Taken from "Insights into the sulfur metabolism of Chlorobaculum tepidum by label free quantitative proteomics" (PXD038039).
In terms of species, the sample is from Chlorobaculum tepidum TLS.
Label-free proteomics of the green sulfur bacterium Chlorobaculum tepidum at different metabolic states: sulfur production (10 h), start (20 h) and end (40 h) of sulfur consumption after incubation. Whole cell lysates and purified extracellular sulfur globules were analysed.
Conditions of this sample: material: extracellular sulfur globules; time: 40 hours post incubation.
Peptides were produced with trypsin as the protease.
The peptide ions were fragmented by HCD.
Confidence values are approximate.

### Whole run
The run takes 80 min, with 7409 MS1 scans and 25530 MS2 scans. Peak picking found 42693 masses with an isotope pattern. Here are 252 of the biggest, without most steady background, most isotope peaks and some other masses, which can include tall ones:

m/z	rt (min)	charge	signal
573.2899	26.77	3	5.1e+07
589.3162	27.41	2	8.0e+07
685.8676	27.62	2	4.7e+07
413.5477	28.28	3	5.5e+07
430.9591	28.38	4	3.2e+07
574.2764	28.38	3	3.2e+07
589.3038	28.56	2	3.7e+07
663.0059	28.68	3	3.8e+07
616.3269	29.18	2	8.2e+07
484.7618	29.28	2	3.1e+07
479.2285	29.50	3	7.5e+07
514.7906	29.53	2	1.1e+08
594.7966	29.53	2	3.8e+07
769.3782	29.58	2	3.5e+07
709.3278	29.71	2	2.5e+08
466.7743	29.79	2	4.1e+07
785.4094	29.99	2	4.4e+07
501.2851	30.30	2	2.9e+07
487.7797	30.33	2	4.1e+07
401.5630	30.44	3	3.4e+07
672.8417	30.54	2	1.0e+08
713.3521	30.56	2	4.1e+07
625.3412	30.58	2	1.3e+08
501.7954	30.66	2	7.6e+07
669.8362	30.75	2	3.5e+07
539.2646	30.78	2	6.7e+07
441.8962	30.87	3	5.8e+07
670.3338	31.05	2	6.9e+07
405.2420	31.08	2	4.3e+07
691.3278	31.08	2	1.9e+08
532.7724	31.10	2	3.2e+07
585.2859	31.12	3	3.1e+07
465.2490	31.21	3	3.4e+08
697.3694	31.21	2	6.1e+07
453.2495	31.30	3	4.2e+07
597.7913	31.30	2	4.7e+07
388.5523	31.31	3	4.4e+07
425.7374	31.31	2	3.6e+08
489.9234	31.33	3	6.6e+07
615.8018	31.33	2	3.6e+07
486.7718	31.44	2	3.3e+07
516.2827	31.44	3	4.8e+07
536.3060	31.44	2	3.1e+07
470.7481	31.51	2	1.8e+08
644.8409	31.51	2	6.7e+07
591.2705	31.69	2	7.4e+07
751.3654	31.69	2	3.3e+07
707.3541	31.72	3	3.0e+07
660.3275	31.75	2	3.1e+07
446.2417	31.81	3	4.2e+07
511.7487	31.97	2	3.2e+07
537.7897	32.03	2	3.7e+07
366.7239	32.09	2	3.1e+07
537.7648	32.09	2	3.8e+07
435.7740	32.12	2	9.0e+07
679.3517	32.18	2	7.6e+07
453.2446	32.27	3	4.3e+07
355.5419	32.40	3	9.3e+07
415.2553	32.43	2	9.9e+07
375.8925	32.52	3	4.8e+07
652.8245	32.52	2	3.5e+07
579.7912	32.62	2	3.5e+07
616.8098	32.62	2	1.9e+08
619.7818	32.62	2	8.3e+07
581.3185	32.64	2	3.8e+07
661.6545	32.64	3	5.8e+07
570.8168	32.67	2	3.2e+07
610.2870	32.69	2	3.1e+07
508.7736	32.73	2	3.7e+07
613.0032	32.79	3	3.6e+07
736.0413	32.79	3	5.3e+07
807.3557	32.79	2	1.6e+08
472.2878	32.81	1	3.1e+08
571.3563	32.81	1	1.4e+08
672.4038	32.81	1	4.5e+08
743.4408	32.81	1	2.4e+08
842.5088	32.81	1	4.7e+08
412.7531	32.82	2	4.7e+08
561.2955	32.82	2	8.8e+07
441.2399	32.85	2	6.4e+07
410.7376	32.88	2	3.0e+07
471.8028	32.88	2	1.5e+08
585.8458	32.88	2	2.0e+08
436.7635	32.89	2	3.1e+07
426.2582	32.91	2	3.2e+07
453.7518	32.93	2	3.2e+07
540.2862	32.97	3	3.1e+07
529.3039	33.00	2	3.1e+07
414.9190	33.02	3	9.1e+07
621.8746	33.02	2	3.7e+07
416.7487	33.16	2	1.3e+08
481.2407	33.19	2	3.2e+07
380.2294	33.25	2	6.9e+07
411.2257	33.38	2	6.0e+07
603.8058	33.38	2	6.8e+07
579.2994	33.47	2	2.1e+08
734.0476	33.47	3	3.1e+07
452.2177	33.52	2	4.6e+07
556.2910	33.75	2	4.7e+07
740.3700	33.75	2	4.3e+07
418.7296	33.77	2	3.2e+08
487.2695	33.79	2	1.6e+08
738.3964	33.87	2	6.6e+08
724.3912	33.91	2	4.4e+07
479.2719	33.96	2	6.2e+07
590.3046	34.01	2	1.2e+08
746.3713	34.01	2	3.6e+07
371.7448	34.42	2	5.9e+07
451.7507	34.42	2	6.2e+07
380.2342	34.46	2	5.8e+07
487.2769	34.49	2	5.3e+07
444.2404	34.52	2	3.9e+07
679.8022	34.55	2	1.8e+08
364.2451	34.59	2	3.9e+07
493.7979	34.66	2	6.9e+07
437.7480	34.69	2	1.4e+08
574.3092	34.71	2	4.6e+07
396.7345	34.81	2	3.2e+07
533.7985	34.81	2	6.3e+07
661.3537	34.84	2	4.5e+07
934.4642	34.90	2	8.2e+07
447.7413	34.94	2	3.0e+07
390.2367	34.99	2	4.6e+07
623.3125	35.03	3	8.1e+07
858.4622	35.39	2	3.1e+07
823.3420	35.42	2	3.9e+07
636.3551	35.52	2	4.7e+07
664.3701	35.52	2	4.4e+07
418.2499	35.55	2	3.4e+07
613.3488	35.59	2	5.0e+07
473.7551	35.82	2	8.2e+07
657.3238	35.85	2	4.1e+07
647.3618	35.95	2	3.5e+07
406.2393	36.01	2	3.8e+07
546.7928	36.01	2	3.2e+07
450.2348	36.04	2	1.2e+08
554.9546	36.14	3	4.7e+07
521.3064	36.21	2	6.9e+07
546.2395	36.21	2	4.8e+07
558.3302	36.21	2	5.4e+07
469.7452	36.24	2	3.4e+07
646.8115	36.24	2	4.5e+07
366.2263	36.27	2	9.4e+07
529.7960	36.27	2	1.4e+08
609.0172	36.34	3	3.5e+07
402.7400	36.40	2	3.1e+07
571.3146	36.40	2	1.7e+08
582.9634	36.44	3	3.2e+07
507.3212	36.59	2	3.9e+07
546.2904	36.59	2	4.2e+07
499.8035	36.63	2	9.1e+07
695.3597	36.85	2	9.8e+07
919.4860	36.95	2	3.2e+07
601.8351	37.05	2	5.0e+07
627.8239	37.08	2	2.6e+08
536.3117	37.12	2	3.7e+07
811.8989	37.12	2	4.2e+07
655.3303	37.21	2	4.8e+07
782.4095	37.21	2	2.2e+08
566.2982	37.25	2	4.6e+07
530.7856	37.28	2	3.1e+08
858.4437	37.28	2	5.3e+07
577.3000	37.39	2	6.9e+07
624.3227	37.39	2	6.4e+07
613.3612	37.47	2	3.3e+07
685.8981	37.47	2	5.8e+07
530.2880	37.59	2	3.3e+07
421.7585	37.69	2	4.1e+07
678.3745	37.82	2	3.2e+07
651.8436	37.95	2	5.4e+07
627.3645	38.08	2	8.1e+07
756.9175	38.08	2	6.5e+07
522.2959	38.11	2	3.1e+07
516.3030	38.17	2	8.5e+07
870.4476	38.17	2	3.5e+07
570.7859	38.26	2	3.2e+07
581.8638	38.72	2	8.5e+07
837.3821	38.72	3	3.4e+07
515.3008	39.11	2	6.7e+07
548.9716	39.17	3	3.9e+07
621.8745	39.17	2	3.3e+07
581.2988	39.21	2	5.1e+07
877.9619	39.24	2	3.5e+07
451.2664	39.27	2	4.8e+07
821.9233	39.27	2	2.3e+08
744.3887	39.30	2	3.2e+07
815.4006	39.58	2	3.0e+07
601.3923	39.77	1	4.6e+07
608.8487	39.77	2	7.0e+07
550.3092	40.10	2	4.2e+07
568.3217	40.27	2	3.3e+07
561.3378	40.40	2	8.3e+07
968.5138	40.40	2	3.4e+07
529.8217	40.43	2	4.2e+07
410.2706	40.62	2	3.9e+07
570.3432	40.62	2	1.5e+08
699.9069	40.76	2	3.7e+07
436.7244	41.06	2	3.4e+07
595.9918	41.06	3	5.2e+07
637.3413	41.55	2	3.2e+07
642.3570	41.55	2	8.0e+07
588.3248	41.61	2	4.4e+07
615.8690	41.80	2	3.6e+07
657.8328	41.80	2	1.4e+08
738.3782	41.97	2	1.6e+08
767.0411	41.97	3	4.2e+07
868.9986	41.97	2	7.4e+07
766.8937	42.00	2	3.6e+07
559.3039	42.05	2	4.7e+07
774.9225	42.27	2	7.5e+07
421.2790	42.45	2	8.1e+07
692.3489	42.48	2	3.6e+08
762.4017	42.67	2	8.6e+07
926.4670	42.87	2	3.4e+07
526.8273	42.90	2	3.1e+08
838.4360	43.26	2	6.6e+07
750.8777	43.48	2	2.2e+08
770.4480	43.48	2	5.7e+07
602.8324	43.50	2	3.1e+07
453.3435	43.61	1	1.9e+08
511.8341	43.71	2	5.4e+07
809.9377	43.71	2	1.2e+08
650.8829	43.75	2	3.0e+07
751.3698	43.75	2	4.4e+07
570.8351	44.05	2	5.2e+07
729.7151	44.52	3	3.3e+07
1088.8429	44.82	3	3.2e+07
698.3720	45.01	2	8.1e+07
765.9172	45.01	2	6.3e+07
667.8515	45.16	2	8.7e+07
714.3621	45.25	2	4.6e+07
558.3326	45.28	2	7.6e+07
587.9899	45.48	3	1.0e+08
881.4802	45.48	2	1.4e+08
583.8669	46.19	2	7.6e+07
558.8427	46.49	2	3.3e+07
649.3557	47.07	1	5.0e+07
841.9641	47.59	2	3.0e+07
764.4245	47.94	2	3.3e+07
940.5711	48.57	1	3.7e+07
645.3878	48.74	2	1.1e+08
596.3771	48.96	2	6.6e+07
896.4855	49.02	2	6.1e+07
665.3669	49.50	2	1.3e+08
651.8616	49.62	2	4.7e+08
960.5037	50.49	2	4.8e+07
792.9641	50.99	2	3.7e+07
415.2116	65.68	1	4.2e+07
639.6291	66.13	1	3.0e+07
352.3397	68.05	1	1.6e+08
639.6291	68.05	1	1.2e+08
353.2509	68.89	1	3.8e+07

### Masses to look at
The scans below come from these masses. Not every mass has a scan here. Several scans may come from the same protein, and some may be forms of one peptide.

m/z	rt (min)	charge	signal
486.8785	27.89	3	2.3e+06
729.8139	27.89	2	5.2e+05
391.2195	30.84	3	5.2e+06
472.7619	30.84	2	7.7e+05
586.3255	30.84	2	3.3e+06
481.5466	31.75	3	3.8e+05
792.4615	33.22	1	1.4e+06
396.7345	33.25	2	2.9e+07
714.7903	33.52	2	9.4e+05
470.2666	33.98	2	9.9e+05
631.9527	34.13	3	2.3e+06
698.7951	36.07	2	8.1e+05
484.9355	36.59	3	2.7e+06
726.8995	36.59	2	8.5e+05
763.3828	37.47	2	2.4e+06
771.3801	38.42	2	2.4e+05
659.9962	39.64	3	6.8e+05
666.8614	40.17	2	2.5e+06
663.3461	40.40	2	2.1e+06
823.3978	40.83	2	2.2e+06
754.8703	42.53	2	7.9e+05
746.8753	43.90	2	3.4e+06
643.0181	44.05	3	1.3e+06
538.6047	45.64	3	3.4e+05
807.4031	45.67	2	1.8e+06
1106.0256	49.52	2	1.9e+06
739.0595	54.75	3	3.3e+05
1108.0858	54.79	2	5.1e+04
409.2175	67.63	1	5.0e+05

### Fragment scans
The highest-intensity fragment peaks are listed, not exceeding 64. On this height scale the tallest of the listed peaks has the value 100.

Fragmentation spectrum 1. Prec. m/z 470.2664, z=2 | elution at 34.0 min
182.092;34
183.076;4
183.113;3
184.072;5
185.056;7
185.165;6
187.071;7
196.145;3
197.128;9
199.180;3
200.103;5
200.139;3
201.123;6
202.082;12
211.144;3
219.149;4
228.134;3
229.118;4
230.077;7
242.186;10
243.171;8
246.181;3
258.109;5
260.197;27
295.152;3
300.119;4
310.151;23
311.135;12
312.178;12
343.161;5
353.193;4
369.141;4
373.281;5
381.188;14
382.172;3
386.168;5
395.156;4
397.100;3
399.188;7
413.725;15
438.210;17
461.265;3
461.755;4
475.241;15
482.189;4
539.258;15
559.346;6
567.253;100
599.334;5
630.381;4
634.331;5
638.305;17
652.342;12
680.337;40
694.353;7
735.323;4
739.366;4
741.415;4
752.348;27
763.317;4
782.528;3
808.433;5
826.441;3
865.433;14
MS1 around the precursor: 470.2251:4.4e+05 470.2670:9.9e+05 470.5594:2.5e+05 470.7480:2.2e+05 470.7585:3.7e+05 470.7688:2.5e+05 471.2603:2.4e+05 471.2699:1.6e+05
ID: no reliable match

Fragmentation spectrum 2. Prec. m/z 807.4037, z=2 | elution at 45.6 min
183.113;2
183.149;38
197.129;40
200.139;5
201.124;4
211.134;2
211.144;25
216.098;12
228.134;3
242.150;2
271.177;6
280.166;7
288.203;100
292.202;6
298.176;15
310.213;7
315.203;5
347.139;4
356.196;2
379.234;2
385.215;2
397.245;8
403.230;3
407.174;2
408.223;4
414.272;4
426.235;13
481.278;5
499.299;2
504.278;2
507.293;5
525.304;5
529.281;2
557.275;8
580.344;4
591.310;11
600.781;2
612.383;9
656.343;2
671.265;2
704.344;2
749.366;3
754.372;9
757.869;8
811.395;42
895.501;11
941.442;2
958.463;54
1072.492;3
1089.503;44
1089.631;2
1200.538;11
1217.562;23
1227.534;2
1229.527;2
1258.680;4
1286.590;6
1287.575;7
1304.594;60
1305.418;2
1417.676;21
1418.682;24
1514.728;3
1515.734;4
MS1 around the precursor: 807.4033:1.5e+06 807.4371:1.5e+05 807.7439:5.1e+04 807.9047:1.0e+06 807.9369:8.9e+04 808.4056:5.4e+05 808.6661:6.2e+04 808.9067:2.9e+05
ID: VPLSQMFGYSTDLR [near certain, 99%]
Source protein: Elongation factor G (fusA-1, Q8KAG9)
Fragment assignments: 288.20 y2, 403.23 y3, 504.28 y4, 591.31 y5, 754.37 y6, 811.40 y7, 958.46 y8, 1089.50 y9, 1217.56 y10, 1304.59 y11, 1417.68 y12, 1514.73 y13, 757.87 y13 2+, 197.13 b2, 310.21 b3, 397.25 b4, 525.30 b5, 656.34 b6, 271.18 y2-NH3, 385.22 y3-H2O, 941.44 y8-NH3, 1200.54 y10-NH3, 1286.59 y11-H2O, 1287.58 y11-NH3, 292.20 b3-H2O, 379.23 b4-H2O, 507.29 b5-H2O, 183.11 internal-LS-H2O, 183.15 internal-PL-CO, 201.12 internal-LS, 211.14 internal-PL, 216.10 internal-SQ, 280.17 internal-PLS-H2O, 298.18 internal-PLS, 347.14 internal-SQM, 407.17 internal-QMF, 426.24 internal-PLSQ, 557.28 internal-PLSQM, 704.34 internal-PLSQMF, 1418.68 y12 isotope, 1515.73 y13 isotope
Probably mixed in: NIQYSLPADIPGLGR, charge 2, m/z 807.44; its peaks: 228.13 b2, 356.20 b3, 499.30 y5, 612.38 y6, 895.50 y9, 1258.68 y12

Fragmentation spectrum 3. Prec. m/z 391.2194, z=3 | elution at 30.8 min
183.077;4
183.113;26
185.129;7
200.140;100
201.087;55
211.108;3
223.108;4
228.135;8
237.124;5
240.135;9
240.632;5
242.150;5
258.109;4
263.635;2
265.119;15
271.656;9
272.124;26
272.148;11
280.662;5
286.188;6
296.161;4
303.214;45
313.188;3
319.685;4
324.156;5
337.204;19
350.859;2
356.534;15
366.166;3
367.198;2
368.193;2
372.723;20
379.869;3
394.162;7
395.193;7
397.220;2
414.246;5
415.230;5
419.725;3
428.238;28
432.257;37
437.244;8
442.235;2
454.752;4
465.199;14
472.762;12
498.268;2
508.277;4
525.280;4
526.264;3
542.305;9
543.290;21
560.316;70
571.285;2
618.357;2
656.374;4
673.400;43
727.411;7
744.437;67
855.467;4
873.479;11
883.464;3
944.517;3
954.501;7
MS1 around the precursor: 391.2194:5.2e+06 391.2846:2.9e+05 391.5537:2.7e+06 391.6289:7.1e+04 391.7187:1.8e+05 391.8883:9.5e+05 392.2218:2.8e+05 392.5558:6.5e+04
ID: NIAEALQEKR [near certain, 99%]
Source protein: Elongation factor G (fusA-1, Q8KAG9)
Fragment assignments: 303.21 y2, 432.26 y3, 560.32 y4, 280.66 y4 2+, 673.40 y5, 337.20 y5 2+, 744.44 y6, 372.72 y6 2+, 873.48 y7, 437.24 y7 2+, 944.52 y8, 472.76 y8 2+, 228.14 b2, 286.19 y2-NH3, 414.25 y3-H2O, 415.23 y3-NH3, 542.31 y4-H2O, 543.29 y4-NH3, 271.66 y4-H2O 2+, 272.15 y4-NH3 2+, 656.37 y5-NH3, 727.41 y6-NH3, 855.47 y7-H2O, 428.24 y7-H2O 2+, 211.11 b2-NH3, 200.14 a2, 183.08 internal-AE-H2O, 185.13 internal-IA, 201.09 internal-AE, 242.15 internal-LQ, 258.11 internal-QE, 272.12 internal-AEA, 313.19 internal-ALQ

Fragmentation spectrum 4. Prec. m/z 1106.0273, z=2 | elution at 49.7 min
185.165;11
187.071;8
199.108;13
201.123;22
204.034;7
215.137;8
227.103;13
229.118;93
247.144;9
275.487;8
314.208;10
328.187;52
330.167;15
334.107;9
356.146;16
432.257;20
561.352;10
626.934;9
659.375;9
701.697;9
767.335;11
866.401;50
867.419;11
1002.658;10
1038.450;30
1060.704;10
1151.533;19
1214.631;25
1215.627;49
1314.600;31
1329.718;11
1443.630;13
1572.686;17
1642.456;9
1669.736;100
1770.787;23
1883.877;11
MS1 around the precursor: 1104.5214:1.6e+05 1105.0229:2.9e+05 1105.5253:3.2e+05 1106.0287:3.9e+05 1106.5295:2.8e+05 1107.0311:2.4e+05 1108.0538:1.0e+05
ID: VEVITPEEYLGDVM(+31.99)GDLSGR [very likely, 85%]
Source protein: Elongation factor G (fusA-1, Q8KAG9)
Fragment assignments: 432.26 y4, 767.34 y7, 866.40 y8, 1038.45 y10, 1151.53 y11, 1314.60 y12, 1443.63 y13, 1572.69 y14, 1669.74 y15, 1770.79 y16, 1883.88 y17, 229.12 b2, 328.19 b3, 201.12 a2, 199.11 internal-TP, 215.14 internal-IT, 227.10 internal-PE, 314.21 internal-VIT, 356.15 internal-PEE

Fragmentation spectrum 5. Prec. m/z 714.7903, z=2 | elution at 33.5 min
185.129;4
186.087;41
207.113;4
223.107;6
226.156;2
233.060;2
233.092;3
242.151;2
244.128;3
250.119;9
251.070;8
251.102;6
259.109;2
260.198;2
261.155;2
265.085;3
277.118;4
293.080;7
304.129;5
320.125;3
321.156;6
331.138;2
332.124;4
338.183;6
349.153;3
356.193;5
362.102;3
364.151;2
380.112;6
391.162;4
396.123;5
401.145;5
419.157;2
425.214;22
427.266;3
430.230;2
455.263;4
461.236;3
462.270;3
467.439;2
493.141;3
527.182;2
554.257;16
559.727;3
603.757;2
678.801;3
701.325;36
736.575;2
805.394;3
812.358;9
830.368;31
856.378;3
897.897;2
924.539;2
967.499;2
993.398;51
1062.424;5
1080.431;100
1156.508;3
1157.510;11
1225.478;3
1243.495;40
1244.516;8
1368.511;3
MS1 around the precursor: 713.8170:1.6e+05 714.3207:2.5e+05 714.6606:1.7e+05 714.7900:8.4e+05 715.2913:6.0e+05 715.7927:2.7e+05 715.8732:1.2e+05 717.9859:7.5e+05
ID: ANYSM(+31.99)EFESYR [very likely, 90%]
Source protein: Elongation factor G (fusA-1, Q8KAG9)
Fragment assignments: 338.18 y2, 425.21 y3, 554.26 y4, 701.33 y5, 830.37 y6, 993.40 y7, 1080.43 y8, 1243.50 y9, 186.09 b2, 349.15 b3, 812.36 y6-H2O, 1062.42 y8-H2O, 1225.48 y9-H2O, 331.14 b3-H2O, 332.12 b3-NH3, 419.16 b4-NH3, 321.16 a3, 223.11 internal-YS-CO, 233.06 internal-SM(+31.99)-H2O, 233.09 internal-YS-H2O, 251.07 internal-SM(+31.99), 251.10 internal-YS, 259.11 internal-EF-H2O, 265.09 internal-M(+31.99)E-CO, 277.12 internal-EF, 293.08 internal-M(+31.99)E, 362.10 internal-SM(+31.99)E-H2O, 364.15 internal-FES, 380.11 internal-SM(+31.99)E, 527.18 internal-SM(+31.99)EF

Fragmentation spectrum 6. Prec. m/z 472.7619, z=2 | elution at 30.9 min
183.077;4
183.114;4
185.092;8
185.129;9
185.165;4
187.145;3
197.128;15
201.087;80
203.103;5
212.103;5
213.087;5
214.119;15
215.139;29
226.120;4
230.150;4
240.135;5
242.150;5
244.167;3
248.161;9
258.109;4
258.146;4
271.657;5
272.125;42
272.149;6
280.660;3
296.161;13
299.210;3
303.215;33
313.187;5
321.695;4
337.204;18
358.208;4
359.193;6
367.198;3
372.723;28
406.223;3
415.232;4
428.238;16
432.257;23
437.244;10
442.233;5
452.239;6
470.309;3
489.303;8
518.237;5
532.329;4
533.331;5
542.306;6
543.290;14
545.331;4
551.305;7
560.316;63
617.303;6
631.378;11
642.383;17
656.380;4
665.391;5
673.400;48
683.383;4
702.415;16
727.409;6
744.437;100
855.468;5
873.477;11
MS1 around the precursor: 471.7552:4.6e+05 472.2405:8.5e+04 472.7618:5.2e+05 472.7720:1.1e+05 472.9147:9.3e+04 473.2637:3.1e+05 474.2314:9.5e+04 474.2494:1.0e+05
Against scan 3, the neutral mass is about 227.13 Da lighter. The two peak together, so the shorter may have broken off the longer in the ion source. The peaks in common include scan 3's y4, y4 2+, y5, y5 2+, y6, y6 2+, y7 and y7 2+.
ID: AEALQEKR [near certain, 99%]
Source protein: Elongation factor G (fusA-1, Q8KAG9)
Fragment assignments: 303.22 y2, 432.26 y3, 560.32 y4, 280.66 y4 2+, 673.40 y5, 337.20 y5 2+, 744.44 y6, 372.72 y6 2+, 873.48 y7, 437.24 y7 2+, 201.09 b2, 272.13 b3, 415.23 y3-NH3, 542.31 y4-H2O, 543.29 y4-NH3, 271.66 y4-H2O 2+, 272.15 y4-NH3 2+, 656.38 y5-NH3, 727.41 y6-NH3, 855.47 y7-H2O, 428.24 y7-H2O 2+, 183.08 b2-H2O, 367.20 b4-H2O, 185.13 internal-AL, 230.15 internal-EK-CO, 240.14 internal-EK-H2O, 242.15 internal-LQ, 258.11 internal-QE, 258.15 internal-EK, 313.19 internal-ALQ, 442.23 internal-EALQ

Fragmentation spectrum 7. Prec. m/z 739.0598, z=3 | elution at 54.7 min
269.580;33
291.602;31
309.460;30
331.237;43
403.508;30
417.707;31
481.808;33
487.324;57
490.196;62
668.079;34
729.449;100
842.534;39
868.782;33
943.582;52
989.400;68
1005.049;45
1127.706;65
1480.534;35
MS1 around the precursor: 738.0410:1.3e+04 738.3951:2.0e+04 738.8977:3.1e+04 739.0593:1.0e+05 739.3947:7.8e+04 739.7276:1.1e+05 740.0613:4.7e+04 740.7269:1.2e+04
ID: AAAEM(+15.99)AAGNDAVAITLLEGVLAK [very likely, 90%]
Source protein: Thioredoxin (CT1215, Q8KD40)
Fragment assignments: 331.24 y3, 487.32 y5, 729.45 y7, 842.53 y8, 943.58 y9, 1127.71 y11, 490.20 b5, 989.40 b11

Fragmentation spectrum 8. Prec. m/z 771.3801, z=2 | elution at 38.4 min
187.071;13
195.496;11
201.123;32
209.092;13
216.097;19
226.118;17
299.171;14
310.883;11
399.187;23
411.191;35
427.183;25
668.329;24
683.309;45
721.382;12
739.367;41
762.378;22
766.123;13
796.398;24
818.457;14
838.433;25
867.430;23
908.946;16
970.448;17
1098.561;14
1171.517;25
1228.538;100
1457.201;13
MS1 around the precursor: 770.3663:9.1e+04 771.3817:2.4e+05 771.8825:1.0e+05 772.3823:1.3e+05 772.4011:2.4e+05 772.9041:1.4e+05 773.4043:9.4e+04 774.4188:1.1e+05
ID: QSDLM(+15.99)IVAGTVTM(+31.99)K [toss-up, 40%]
Source protein: NADH-quinone oxidoreductase subunit B (nuoB, Q8KEC2), if the peptide is right
Fragment assignments: 411.19 y3, 668.33 y6, 739.37 y7, 838.43 y8, 1098.56 y10, 216.10 b2, 427.18 b4-NH3, 762.38 prec-H2O 2+

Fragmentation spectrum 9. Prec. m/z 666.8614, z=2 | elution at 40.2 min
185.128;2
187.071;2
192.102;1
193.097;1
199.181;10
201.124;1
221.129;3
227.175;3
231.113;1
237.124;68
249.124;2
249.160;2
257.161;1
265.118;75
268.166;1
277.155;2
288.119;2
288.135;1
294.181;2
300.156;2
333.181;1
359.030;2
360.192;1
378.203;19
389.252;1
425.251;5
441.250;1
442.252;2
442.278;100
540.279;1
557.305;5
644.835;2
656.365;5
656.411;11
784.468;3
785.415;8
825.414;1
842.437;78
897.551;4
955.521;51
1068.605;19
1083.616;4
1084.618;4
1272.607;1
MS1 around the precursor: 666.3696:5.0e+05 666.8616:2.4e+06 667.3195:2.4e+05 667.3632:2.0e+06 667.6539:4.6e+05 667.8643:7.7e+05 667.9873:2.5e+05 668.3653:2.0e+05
ID: TYIIGEVDPAVR [near certain, 99%]
Source protein: Methionine aminopeptidase (map, Q8KAJ2)
Fragment assignments: 442.28 y4, 557.31 y5, 785.42 y7, 842.44 y8, 955.52 y9, 1068.61 y10, 265.12 b2, 378.20 b3, 257.16 y2-NH3, 425.25 y4-NH3, 540.28 y5-NH3, 825.41 y8-NH3, 360.19 b3-H2O, 237.12 a2, 187.07 internal-GE, 199.18 internal-II-CO, 227.18 internal-II, 249.16 internal-YI-CO, 268.17 internal-PAV, 277.16 internal-YI, 300.16 internal-IGE
Probably mixed in: FTGELQPGITLR, charge 2, m/z 666.37; its peaks: 249.12 b2, 389.25 y3, 656.41 y6, 784.47 y7, 897.55 y8, 1083.62 y10

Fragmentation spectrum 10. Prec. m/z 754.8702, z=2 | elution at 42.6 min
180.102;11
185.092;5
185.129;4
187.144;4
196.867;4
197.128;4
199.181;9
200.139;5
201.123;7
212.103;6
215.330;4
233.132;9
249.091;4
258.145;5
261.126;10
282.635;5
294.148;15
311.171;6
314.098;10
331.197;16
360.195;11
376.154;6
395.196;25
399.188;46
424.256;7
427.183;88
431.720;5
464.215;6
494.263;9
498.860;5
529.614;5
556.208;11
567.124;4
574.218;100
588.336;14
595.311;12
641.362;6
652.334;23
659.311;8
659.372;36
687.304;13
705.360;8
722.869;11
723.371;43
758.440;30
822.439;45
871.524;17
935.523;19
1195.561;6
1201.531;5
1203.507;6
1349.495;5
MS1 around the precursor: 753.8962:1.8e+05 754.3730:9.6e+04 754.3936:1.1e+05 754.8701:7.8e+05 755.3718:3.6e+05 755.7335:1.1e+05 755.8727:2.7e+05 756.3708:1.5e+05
ID: (-17.03)-QSDLM(+15.99)IVAGTVTM(+15.99)K [near certain, 99%]
Source protein: NADH-quinone oxidoreductase subunit B (nuoB, Q8KEC2)
Fragment assignments: 294.15 y2, 395.20 y3, 494.26 y4, 595.31 y5, 652.33 y6, 723.37 y7, 822.44 y8, 935.52 y9, 314.10 b3, 427.18 b4, 574.22 b5, 687.30 b6, 331.20 y3-CH4SO, 588.34 y6-CH4SO, 659.37 y7-CH4SO, 705.36 y7-H2O, 758.44 y8-CH4SO, 871.52 y9-CH4SO, 556.21 b5-H2O, 399.19 a4, 659.31 a6, 722.87 prec-CH4SO 2+, 201.12 internal-TV, 233.13 internal-LM(+15.99)-CO, 249.09 internal-TM(+15.99), 258.15 internal-GTV, 261.13 internal-LM(+15.99), 360.20 internal-M(+15.99)IV, 376.15 internal-DLM(+15.99)

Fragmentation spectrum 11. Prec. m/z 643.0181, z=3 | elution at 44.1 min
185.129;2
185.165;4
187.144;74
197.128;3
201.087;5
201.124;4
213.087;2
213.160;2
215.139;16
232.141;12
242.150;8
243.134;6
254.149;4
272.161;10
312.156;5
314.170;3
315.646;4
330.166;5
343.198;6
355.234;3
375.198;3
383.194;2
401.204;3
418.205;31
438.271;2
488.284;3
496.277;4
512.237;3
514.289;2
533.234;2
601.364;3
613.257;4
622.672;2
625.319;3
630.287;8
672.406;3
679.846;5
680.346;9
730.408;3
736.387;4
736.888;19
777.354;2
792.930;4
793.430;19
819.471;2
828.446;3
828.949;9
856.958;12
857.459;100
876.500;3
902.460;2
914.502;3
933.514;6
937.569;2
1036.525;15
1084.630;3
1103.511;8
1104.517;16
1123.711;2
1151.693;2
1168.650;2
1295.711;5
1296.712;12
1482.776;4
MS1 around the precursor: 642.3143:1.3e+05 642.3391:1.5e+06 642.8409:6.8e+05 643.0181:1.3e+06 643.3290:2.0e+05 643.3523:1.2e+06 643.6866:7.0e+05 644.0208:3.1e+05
ID: TLGALLVRPASAFPDGEGR [near certain, 99%]
Source protein: Thioredoxin (CT1215, Q8KD40)
Fragment assignments: 232.14 y2, 418.21 y4, 533.23 y5, 630.29 y6, 315.65 y6 2+, 777.35 y7, 1103.51 y11, 679.85 y13 2+, 736.39 y14 2+, 792.93 y15 2+, 828.45 y16 2+, 856.96 y17 2+, 215.14 b2, 272.16 b3, 343.20 b4, 613.26 y6-NH3, 197.13 b2-H2O, 254.15 b3-H2O, 438.27 b5-H2O, 187.14 a2, 242.15 internal-LGA, 355.23 internal-LGAL

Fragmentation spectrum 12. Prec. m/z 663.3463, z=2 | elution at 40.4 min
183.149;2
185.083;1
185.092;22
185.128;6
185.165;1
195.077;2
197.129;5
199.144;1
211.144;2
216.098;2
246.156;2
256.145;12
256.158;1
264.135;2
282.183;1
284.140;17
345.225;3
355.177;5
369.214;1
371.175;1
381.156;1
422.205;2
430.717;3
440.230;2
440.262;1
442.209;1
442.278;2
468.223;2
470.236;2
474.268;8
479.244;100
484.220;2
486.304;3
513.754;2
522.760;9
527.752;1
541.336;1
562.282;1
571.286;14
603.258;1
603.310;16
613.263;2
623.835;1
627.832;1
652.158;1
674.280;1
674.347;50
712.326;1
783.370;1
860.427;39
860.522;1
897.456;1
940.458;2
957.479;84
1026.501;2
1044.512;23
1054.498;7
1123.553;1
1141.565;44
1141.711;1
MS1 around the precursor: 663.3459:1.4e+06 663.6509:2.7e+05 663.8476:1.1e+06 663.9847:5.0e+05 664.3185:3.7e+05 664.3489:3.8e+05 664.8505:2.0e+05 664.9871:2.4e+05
ID: ALPSPWAEEVAR [near certain, 99%]
Source protein: Thioredoxin (CT1215, Q8KD40)
Fragment assignments: 246.16 y2, 345.23 y3, 474.27 y4, 603.31 y5, 674.35 y6, 860.43 y7, 430.72 y7 2+, 957.48 y8, 479.24 y8 2+, 1044.51 y9, 522.76 y9 2+, 1141.57 y10, 571.29 y10 2+, 627.83 y11 2+, 185.13 b2, 282.18 b3, 369.21 b4, 422.21 y7-NH3 2+, 940.46 y8-NH3, 470.24 y8-H2O 2+, 1026.50 y9-H2O, 513.75 y9-H2O 2+, 1123.55 y10-H2O, 562.28 y10-H2O 2+, 183.15 internal-LP-CO, 185.09 internal-PS, 211.14 internal-LP, 256.15 internal-PW-CO, 284.14 internal-PW, 355.18 internal-PWA, 371.18 internal-SPW, 442.21 internal-SPWA, 468.22 internal-PSPW, 484.22 internal-PWAE, 613.26 internal-PWAEE, 712.33 internal-PWAEEV

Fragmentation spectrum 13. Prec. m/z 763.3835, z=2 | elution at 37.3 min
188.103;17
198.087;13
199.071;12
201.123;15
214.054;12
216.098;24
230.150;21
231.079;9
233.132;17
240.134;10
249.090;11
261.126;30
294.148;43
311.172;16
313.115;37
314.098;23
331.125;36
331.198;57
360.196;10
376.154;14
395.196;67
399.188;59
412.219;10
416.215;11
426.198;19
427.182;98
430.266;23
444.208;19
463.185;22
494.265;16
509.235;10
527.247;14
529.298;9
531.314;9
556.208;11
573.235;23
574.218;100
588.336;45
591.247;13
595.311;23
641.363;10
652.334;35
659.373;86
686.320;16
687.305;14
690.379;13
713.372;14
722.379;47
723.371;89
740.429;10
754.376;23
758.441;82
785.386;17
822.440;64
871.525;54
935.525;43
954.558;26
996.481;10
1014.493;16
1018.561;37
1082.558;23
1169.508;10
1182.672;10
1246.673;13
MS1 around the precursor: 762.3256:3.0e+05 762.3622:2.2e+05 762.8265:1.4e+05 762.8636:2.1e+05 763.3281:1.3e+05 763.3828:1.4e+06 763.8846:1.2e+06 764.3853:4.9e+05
Relative to scan 10, this peptide measures about 17.03 Da heavier. Recurring here: that scan's y2, y3, y4, y5, y6, y7, y8 and y9. Shifted by that mass: scan 10's b3 to 331.13, b4 to 444.21, b5 to 591.25.
ID: QSDLM(+15.99)IVAGTVTM(+15.99)K [near certain, 99%]
Source protein: NADH-quinone oxidoreductase subunit B (nuoB, Q8KEC2)
Fragment assignments: 294.15 y2, 395.20 y3, 494.27 y4, 595.31 y5, 652.33 y6, 723.37 y7, 822.44 y8, 935.53 y9, 1082.56 y10, 216.10 b2, 331.13 b3, 444.21 b4, 591.25 b5, 230.15 y2-CH4SO, 331.20 y3-CH4SO, 430.27 y4-CH4SO, 531.31 y5-CH4SO, 588.34 y6-CH4SO, 659.37 y7-CH4SO, 758.44 y8-CH4SO, 871.53 y9-CH4SO, 1018.56 y10-CH4SO, 1246.67 y12-CH4SO, 198.09 b2-H2O, 199.07 b2-NH3, 313.12 b3-H2O, 314.10 b3-NH3, 426.20 b4-H2O, 427.18 b4-NH3, 527.25 b5-CH4SO, 573.24 b5-H2O, 574.22 b5-NH3, 686.32 b6-H2O, 687.31 b6-NH3, 785.39 b7-H2O, 1014.49 b10-H2O, 188.10 a2, 416.22 a4, 754.38 prec-H2O 2+, 201.12 internal-TV, 231.08 internal-TM(+15.99)-H2O, 233.13 internal-LM(+15.99)-CO, 249.09 internal-TM(+15.99), 261.13 internal-LM(+15.99), 360.20 internal-M(+15.99)IV, 376.15 internal-DLM(+15.99), 463.19 internal-SDLM(+15.99)

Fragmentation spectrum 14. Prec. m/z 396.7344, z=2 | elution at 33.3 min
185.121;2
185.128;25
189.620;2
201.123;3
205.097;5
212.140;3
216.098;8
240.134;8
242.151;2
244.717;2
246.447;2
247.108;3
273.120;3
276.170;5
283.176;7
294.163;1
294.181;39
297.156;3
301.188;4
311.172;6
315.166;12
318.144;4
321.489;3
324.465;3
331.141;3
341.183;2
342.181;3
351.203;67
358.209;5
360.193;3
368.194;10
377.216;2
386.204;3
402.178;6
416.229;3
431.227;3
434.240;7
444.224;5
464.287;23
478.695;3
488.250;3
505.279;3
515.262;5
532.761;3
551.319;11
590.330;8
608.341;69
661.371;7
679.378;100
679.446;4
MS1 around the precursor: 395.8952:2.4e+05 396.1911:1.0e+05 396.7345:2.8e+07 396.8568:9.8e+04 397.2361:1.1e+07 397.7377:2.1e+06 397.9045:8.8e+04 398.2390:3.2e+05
ID: IAGSIGFK [near certain, 99%]
Source protein: Elongation factor G (fusA-1, Q8KAG9)
Fragment assignments: 294.18 y2, 351.20 y3, 464.29 y4, 551.32 y5, 608.34 y6, 679.38 y7, 185.13 b2, 242.15 b3, 276.17 y2-H2O, 590.33 y6-H2O, 661.37 y7-H2O, 311.17 b4-H2O, 201.12 internal-SI, 205.10 internal-GF, 216.10 internal-AGS, 315.17 internal-GSIG

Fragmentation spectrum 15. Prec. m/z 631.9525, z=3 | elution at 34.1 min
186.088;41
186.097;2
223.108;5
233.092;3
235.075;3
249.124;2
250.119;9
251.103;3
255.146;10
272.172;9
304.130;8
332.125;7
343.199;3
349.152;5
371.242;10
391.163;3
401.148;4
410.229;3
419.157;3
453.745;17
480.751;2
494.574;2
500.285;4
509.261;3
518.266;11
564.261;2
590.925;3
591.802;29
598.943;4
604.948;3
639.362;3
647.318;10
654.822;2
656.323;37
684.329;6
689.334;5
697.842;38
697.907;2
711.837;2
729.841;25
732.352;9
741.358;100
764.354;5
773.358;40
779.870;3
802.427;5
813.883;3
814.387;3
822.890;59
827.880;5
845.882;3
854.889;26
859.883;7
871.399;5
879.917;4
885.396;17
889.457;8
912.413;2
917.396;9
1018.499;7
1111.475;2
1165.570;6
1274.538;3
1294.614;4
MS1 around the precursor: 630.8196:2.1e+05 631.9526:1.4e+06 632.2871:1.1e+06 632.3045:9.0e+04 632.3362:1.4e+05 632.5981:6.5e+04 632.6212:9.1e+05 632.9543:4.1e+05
ID: ANYSM(+15.99)EFESYREVPR [near certain, 99%]
Source protein: Elongation factor G (fusA-1, Q8KAG9)
Fragment assignments: 272.17 y2, 371.24 y3, 500.29 y4, 410.23 y6 2+, 453.75 y7 2+, 518.27 y8 2+, 591.80 y9 2+, 656.32 y10 2+, 729.84 y11 2+, 773.36 y12 2+, 854.89 y13 2+, 186.09 b2, 349.15 b3, 255.15 y2-NH3, 639.36 y5-NH3, 802.43 y6-NH3, 889.46 y7-NH3, 1018.50 y8-NH3, 509.26 y8-H2O 2+, 1165.57 y9-NH3, 1294.61 y10-NH3, 647.32 y10-H2O 2+, 697.84 y11-CH4SO 2+, 741.36 y12-CH4SO 2+, 764.35 y12-H2O 2+, 822.89 y13-CH4SO 2+, 845.88 y13-H2O 2+, 332.13 b3-NH3, 419.16 b4-NH3, 223.11 internal-YS-CO, 233.09 internal-YS-H2O, 235.08 internal-SM(+15.99), 251.10 internal-YS

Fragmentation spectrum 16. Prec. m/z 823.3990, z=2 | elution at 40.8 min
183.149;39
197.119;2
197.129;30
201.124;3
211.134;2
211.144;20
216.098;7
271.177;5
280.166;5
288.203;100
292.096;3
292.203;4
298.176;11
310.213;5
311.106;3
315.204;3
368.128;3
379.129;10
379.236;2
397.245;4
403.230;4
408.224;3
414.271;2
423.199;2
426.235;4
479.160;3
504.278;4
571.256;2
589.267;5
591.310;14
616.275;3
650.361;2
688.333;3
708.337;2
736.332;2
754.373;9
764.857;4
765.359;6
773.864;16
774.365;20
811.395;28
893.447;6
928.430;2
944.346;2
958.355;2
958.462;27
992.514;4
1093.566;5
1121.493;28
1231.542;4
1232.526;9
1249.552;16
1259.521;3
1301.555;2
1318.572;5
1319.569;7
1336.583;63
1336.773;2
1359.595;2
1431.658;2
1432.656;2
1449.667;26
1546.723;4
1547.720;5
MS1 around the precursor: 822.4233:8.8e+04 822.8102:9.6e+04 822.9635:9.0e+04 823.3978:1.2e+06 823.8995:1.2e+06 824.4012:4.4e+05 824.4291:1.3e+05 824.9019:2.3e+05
Compared with scan 2, this peptide measures about 31.99 Da heavier. Recurring here: scan 2's b4, y2, y3, y4, y5, y6, y7 and y8. Shifted by that mass: that scan's b6 to 688.33, y9 to 1121.49, y10 to 1249.55, y11 to 1336.58, y12 to 1449.67.
ID: VPLSQM(+31.99)FGYSTDLR [very likely, 90%]
Source protein: Elongation factor G (fusA-1, Q8KAG9)
Fragment assignments: 288.20 y2, 403.23 y3, 504.28 y4, 591.31 y5, 754.37 y6, 811.40 y7, 958.46 y8, 1121.49 y9, 1249.55 y10, 1336.58 y11, 1449.67 y12, 1546.72 y13, 773.86 y13 2+, 197.13 b2, 310.21 b3, 397.25 b4, 688.33 b6, 271.18 y2-NH3, 1231.54 y10-H2O, 1232.53 y10-NH3, 616.28 y10-H2O 2+, 1318.57 y11-H2O, 1319.57 y11-NH3, 1431.66 y12-H2O, 764.86 y13-H2O 2+, 292.20 b3-H2O, 379.24 b4-H2O, 183.15 internal-PL-CO, 201.12 internal-LS, 211.14 internal-PL, 216.10 internal-SQ, 280.17 internal-PLS-H2O, 292.10 internal-QM(+31.99), 298.18 internal-PLS, 311.11 internal-M(+31.99)F, 368.13 internal-M(+31.99)FG, 379.13 internal-SQM(+31.99), 426.24 internal-PLSQ, 589.27 internal-PLSQM(+31.99), 736.33 internal-PLSQM(+31.99)F, 765.36 y13-H2O 2+ isotope, 774.37 y13 2+ isotope, 1432.66 y12-H2O isotope, 1547.72 y13 isotope

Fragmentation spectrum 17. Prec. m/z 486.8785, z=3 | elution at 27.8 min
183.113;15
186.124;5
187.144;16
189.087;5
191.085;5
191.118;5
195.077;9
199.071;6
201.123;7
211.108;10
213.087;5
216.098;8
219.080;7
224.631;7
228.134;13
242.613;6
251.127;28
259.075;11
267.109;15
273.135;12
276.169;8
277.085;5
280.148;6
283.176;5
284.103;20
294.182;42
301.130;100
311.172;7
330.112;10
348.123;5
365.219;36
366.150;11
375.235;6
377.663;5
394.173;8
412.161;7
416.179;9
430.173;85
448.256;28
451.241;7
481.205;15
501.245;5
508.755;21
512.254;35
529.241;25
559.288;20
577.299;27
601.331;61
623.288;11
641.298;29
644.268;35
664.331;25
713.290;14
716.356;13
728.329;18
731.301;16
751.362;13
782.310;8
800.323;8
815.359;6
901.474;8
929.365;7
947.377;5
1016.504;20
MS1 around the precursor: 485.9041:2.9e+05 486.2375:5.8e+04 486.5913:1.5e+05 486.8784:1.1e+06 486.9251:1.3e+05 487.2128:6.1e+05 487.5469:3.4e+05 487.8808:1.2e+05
ID: YHEVDSSEM(+15.99)AFK [near certain, 99%]
Source protein: Elongation factor G (fusA-1, Q8KAG9)
Fragment assignments: 294.18 y2, 365.22 y3, 183.11 y3 2+, 512.25 y4, 641.30 y5, 728.33 y6, 815.36 y7, 301.13 b2, 430.17 b3, 529.24 b4, 644.27 b5, 731.30 b6, 366.15 b6 2+, 947.38 b8, 448.26 y4-CH4SO, 577.30 y5-CH4SO, 623.29 y5-H2O, 664.33 y6-CH4SO, 751.36 y7-CH4SO, 412.16 b3-H2O, 713.29 b6-H2O, 800.32 b7-H2O, 929.37 b8-H2O, 273.14 a2, 501.25 a4, 481.21 prec-NH3 3+, 191.09 internal-M(+15.99)A-CO, 219.08 internal-M(+15.99)A, 259.08 internal-EM(+15.99)-H2O, 267.11 internal-HE, 277.09 internal-EM(+15.99), 330.11 internal-EM(+15.99)A-H2O, 348.12 internal-EM(+15.99)A
Probably mixed in: INTINGKDPEVTR, charge 3, m/z 486.26; its peaks: 228.13 b2, 276.17 y2, 375.24 y3, 601.33 y5, 716.36 y6, 901.47 y8

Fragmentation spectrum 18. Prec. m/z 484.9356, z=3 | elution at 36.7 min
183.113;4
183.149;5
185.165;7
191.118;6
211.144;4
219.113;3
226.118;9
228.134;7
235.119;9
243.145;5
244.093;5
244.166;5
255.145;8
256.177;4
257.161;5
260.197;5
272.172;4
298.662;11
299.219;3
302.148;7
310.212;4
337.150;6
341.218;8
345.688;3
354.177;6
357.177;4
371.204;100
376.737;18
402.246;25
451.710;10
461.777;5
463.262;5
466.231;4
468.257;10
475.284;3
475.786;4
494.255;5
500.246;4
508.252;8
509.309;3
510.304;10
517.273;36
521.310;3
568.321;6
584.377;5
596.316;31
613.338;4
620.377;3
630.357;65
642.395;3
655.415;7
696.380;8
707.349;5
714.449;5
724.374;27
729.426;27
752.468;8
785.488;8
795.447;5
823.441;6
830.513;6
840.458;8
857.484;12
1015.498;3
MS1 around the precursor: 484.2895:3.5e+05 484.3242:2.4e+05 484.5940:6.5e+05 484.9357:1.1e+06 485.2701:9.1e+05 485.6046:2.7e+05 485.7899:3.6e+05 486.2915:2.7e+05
ID: RVDPQQVIDQVR [near certain, 99%]
Source protein: NADH-quinone oxidoreductase subunit B (nuoB, Q8KEC2)
Fragment assignments: 402.25 y3, 517.27 y4, 630.36 y5, 729.43 y6, 857.48 y7, 256.18 b2, 371.20 b3, 468.26 b4, 596.32 b5, 298.66 b5 2+, 724.37 b6, 823.44 b7, 257.16 y2-NH3, 500.25 y4-NH3, 840.46 y7-NH3, 354.18 b3-NH3, 226.12 b4-NH3 2+, 707.35 b6-NH3, 568.32 a5, 696.38 a6, 795.45 a7, 228.13 internal-QV, 244.09 internal-DQ, 341.22 internal-QVI, 357.18 internal-IDQ

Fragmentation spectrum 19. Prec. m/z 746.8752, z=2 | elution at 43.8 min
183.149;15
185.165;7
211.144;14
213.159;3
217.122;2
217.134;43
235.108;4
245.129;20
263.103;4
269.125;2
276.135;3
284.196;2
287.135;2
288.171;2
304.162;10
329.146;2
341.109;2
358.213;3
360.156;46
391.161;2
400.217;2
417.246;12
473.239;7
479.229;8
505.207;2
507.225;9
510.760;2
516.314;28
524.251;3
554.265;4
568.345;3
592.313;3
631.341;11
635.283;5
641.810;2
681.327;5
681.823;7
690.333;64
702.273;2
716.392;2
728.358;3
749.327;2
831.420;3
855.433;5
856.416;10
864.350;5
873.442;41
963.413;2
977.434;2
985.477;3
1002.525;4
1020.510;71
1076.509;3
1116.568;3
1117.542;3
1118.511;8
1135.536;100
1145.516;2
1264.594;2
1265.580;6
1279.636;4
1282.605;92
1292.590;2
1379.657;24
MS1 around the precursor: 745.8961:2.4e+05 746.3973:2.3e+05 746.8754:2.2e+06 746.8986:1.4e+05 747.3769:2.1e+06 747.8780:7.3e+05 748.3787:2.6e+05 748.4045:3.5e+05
ID: IPFDFQNDVIER [near certain, 99%]
Source protein: Thioredoxin (CT1215, Q8KD40)
Fragment assignments: 304.16 y2, 417.25 y3, 516.31 y4, 631.34 y5, 873.44 y7, 1020.51 y8, 510.76 y8 2+, 1135.54 y9, 1282.61 y10, 641.81 y10 2+, 1379.66 y11, 690.33 y11 2+, 211.14 b2, 358.21 b3, 473.24 b4, 977.43 b8, 1076.51 b9, 287.14 y2-NH3, 400.22 y3-NH3, 728.36 y6-NH3, 855.43 y7-H2O, 856.42 y7-NH3, 1118.51 y9-NH3, 1264.59 y10-H2O, 1265.58 y10-NH3, 681.33 y11-H2O 2+, 681.82 y11-NH3 2+, 183.15 a2, 185.17 internal-VI-CO, 213.16 internal-VI, 217.13 internal-PF-CO, 235.11 internal-FD-CO, 245.13 internal-PF, 263.10 internal-FD, 276.14 internal-FQ, 329.15 internal-NDV, 360.16 internal-PFD, 391.16 internal-DFQ, 505.21 internal-DFQN, 507.23 internal-PFDF, 635.28 internal-PFDFQ, 749.33 internal-PFDFQN

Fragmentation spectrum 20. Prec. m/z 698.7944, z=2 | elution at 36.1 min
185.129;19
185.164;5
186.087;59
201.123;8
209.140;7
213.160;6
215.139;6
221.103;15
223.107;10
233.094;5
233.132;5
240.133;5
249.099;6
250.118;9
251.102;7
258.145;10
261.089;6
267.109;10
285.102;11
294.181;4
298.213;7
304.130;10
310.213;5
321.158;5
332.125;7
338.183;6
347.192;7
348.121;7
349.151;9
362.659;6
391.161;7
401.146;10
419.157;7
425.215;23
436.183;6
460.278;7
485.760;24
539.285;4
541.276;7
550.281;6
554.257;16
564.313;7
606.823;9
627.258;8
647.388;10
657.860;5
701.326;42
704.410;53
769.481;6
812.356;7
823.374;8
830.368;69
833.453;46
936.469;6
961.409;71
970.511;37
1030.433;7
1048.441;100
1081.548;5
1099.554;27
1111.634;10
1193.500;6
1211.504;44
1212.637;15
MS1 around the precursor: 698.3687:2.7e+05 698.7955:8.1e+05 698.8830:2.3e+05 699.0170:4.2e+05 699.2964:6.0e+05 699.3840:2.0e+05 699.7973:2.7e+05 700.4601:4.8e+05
Compared with scan 5, the neutral mass is about 31.99 Da lighter. The peaks in common include that scan's b2, b3, y2, y3, y4, y5 and y6. Moved by the same mass: that scan's y7 to 961.41, y8 to 1048.44, y9 to 1211.50.
ID: ANYSMEFESYR [near certain, 99%]
Source protein: Elongation factor G (fusA-1, Q8KAG9)
Fragment assignments: 338.18 y2, 425.22 y3, 554.26 y4, 701.33 y5, 830.37 y6, 961.41 y7, 1048.44 y8, 1211.50 y9, 186.09 b2, 349.15 b3, 436.18 b4, 812.36 y6-H2O, 1030.43 y8-H2O, 1193.50 y9-H2O, 332.13 b3-NH3, 419.16 b4-NH3, 321.16 a3, 223.11 internal-YS-CO, 233.09 internal-ME-CO, 251.10 internal-YS, 261.09 internal-ME, 348.12 internal-SME

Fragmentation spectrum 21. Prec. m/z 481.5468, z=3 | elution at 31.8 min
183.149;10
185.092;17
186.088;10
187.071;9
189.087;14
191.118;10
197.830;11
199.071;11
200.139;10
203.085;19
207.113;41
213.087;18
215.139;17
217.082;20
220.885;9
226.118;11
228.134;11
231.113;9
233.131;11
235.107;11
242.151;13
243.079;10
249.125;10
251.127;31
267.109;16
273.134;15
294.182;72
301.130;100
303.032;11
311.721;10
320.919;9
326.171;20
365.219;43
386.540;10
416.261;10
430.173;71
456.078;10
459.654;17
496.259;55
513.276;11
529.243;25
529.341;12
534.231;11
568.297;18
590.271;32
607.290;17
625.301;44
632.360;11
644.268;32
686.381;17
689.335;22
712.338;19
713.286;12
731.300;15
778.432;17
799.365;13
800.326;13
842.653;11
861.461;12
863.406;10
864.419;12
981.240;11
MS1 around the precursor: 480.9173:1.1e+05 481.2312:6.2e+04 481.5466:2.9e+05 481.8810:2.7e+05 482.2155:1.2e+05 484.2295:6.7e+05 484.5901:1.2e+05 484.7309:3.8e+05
Against scan 17, the neutral mass is about 16.00 Da lighter. Recurring here: scan 17's b2, b3, b4, b5, b6, y2 and y3. Moved by the same mass: scan 17's y4 to 496.26, y5 to 625.30, y6 to 712.34, y7 to 799.37.
ID: YHEVDSSEMAFK [near certain, 99%]
Source protein: Elongation factor G (fusA-1, Q8KAG9)
Fragment assignments: 294.18 y2, 365.22 y3, 496.26 y4, 625.30 y5, 712.34 y6, 799.37 y7, 301.13 b2, 430.17 b3, 529.24 b4, 644.27 b5, 731.30 b6, 607.29 y5-H2O, 713.29 b6-H2O, 800.33 b7-H2O, 273.13 a2, 189.09 internal-SE-CO, 199.07 internal-SE-H2O, 203.09 internal-MA, 217.08 internal-SE, 267.11 internal-HE

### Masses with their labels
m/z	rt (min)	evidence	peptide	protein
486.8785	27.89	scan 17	YHEVDSSEM(+15.99)AFK	fusA-1
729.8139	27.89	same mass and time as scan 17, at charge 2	YHEVDSSEM(+15.99)AFK	fusA-1
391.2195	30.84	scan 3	NIAEALQEKR	fusA-1
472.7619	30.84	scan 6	AEALQEKR	fusA-1
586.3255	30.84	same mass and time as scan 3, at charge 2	NIAEALQEKR	fusA-1
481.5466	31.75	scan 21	YHEVDSSEMAFK	fusA-1
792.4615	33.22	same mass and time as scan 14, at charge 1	IAGSIGFK	fusA-1
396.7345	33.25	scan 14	IAGSIGFK	fusA-1
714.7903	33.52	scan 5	ANYSM(+31.99)EFESYR	fusA-1
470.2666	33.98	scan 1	unknown	-
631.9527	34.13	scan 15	ANYSM(+15.99)EFESYREVPR	fusA-1
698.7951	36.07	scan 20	ANYSMEFESYR	fusA-1
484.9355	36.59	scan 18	RVDPQQVIDQVR	nuoB
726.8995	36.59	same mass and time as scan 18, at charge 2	RVDPQQVIDQVR	nuoB
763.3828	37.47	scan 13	QSDLM(+15.99)IVAGTVTM(+15.99)K	nuoB
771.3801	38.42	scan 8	QSDLM(+15.99)IVAGTVTM(+31.99)K (only a guess)	nuoB, if the peptide is right
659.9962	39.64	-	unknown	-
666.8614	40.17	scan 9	TYIIGEVDPAVR	map
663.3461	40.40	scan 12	ALPSPWAEEVAR	Thioredoxin (Q8KD40)
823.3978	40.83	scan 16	VPLSQM(+31.99)FGYSTDLR	fusA-1
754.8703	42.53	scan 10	(-17.03)-QSDLM(+15.99)IVAGTVTM(+15.99)K	nuoB
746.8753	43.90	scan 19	IPFDFQNDVIER	Thioredoxin (Q8KD40)
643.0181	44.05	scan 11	TLGALLVRPASAFPDGEGR	Thioredoxin (Q8KD40)
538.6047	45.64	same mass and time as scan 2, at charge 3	VPLSQMFGYSTDLR	fusA-1
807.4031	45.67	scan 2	VPLSQMFGYSTDLR	fusA-1
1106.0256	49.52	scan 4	VEVITPEEYLGDVM(+31.99)GDLSGR	fusA-1
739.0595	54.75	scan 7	AAAEM(+15.99)AAGNDAVAITLLEGVLAK	Thioredoxin (Q8KD40)
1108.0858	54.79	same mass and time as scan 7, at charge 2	AAAEM(+15.99)AAGNDAVAITLLEGVLAK	Thioredoxin (Q8KD40)
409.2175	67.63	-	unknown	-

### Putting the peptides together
- Scans 2, 3, 4, 5, 6, 14, 15, 16, 17, 20 and 21: 8 peptides of Elongation factor G (fusA-1, Q8KAG9). These scans cover residues 579-598, 615-634, 654-667 and 674-698 of its 704 residues.
- Scans 7, 11, 12 and 19: 4 peptides of Thioredoxin (CT1215, Q8KD40). These scans cover residues 5-16, 105-139 and 184-202 of its 268 residues.
- Scans 10, 13 and 18: 2 peptides of NADH-quinone oxidoreductase subunit B (nuoB, Q8KEC2). These scans cover residues 67-80 and 173-184 of its 189 residues. Scan 8 may belong here too.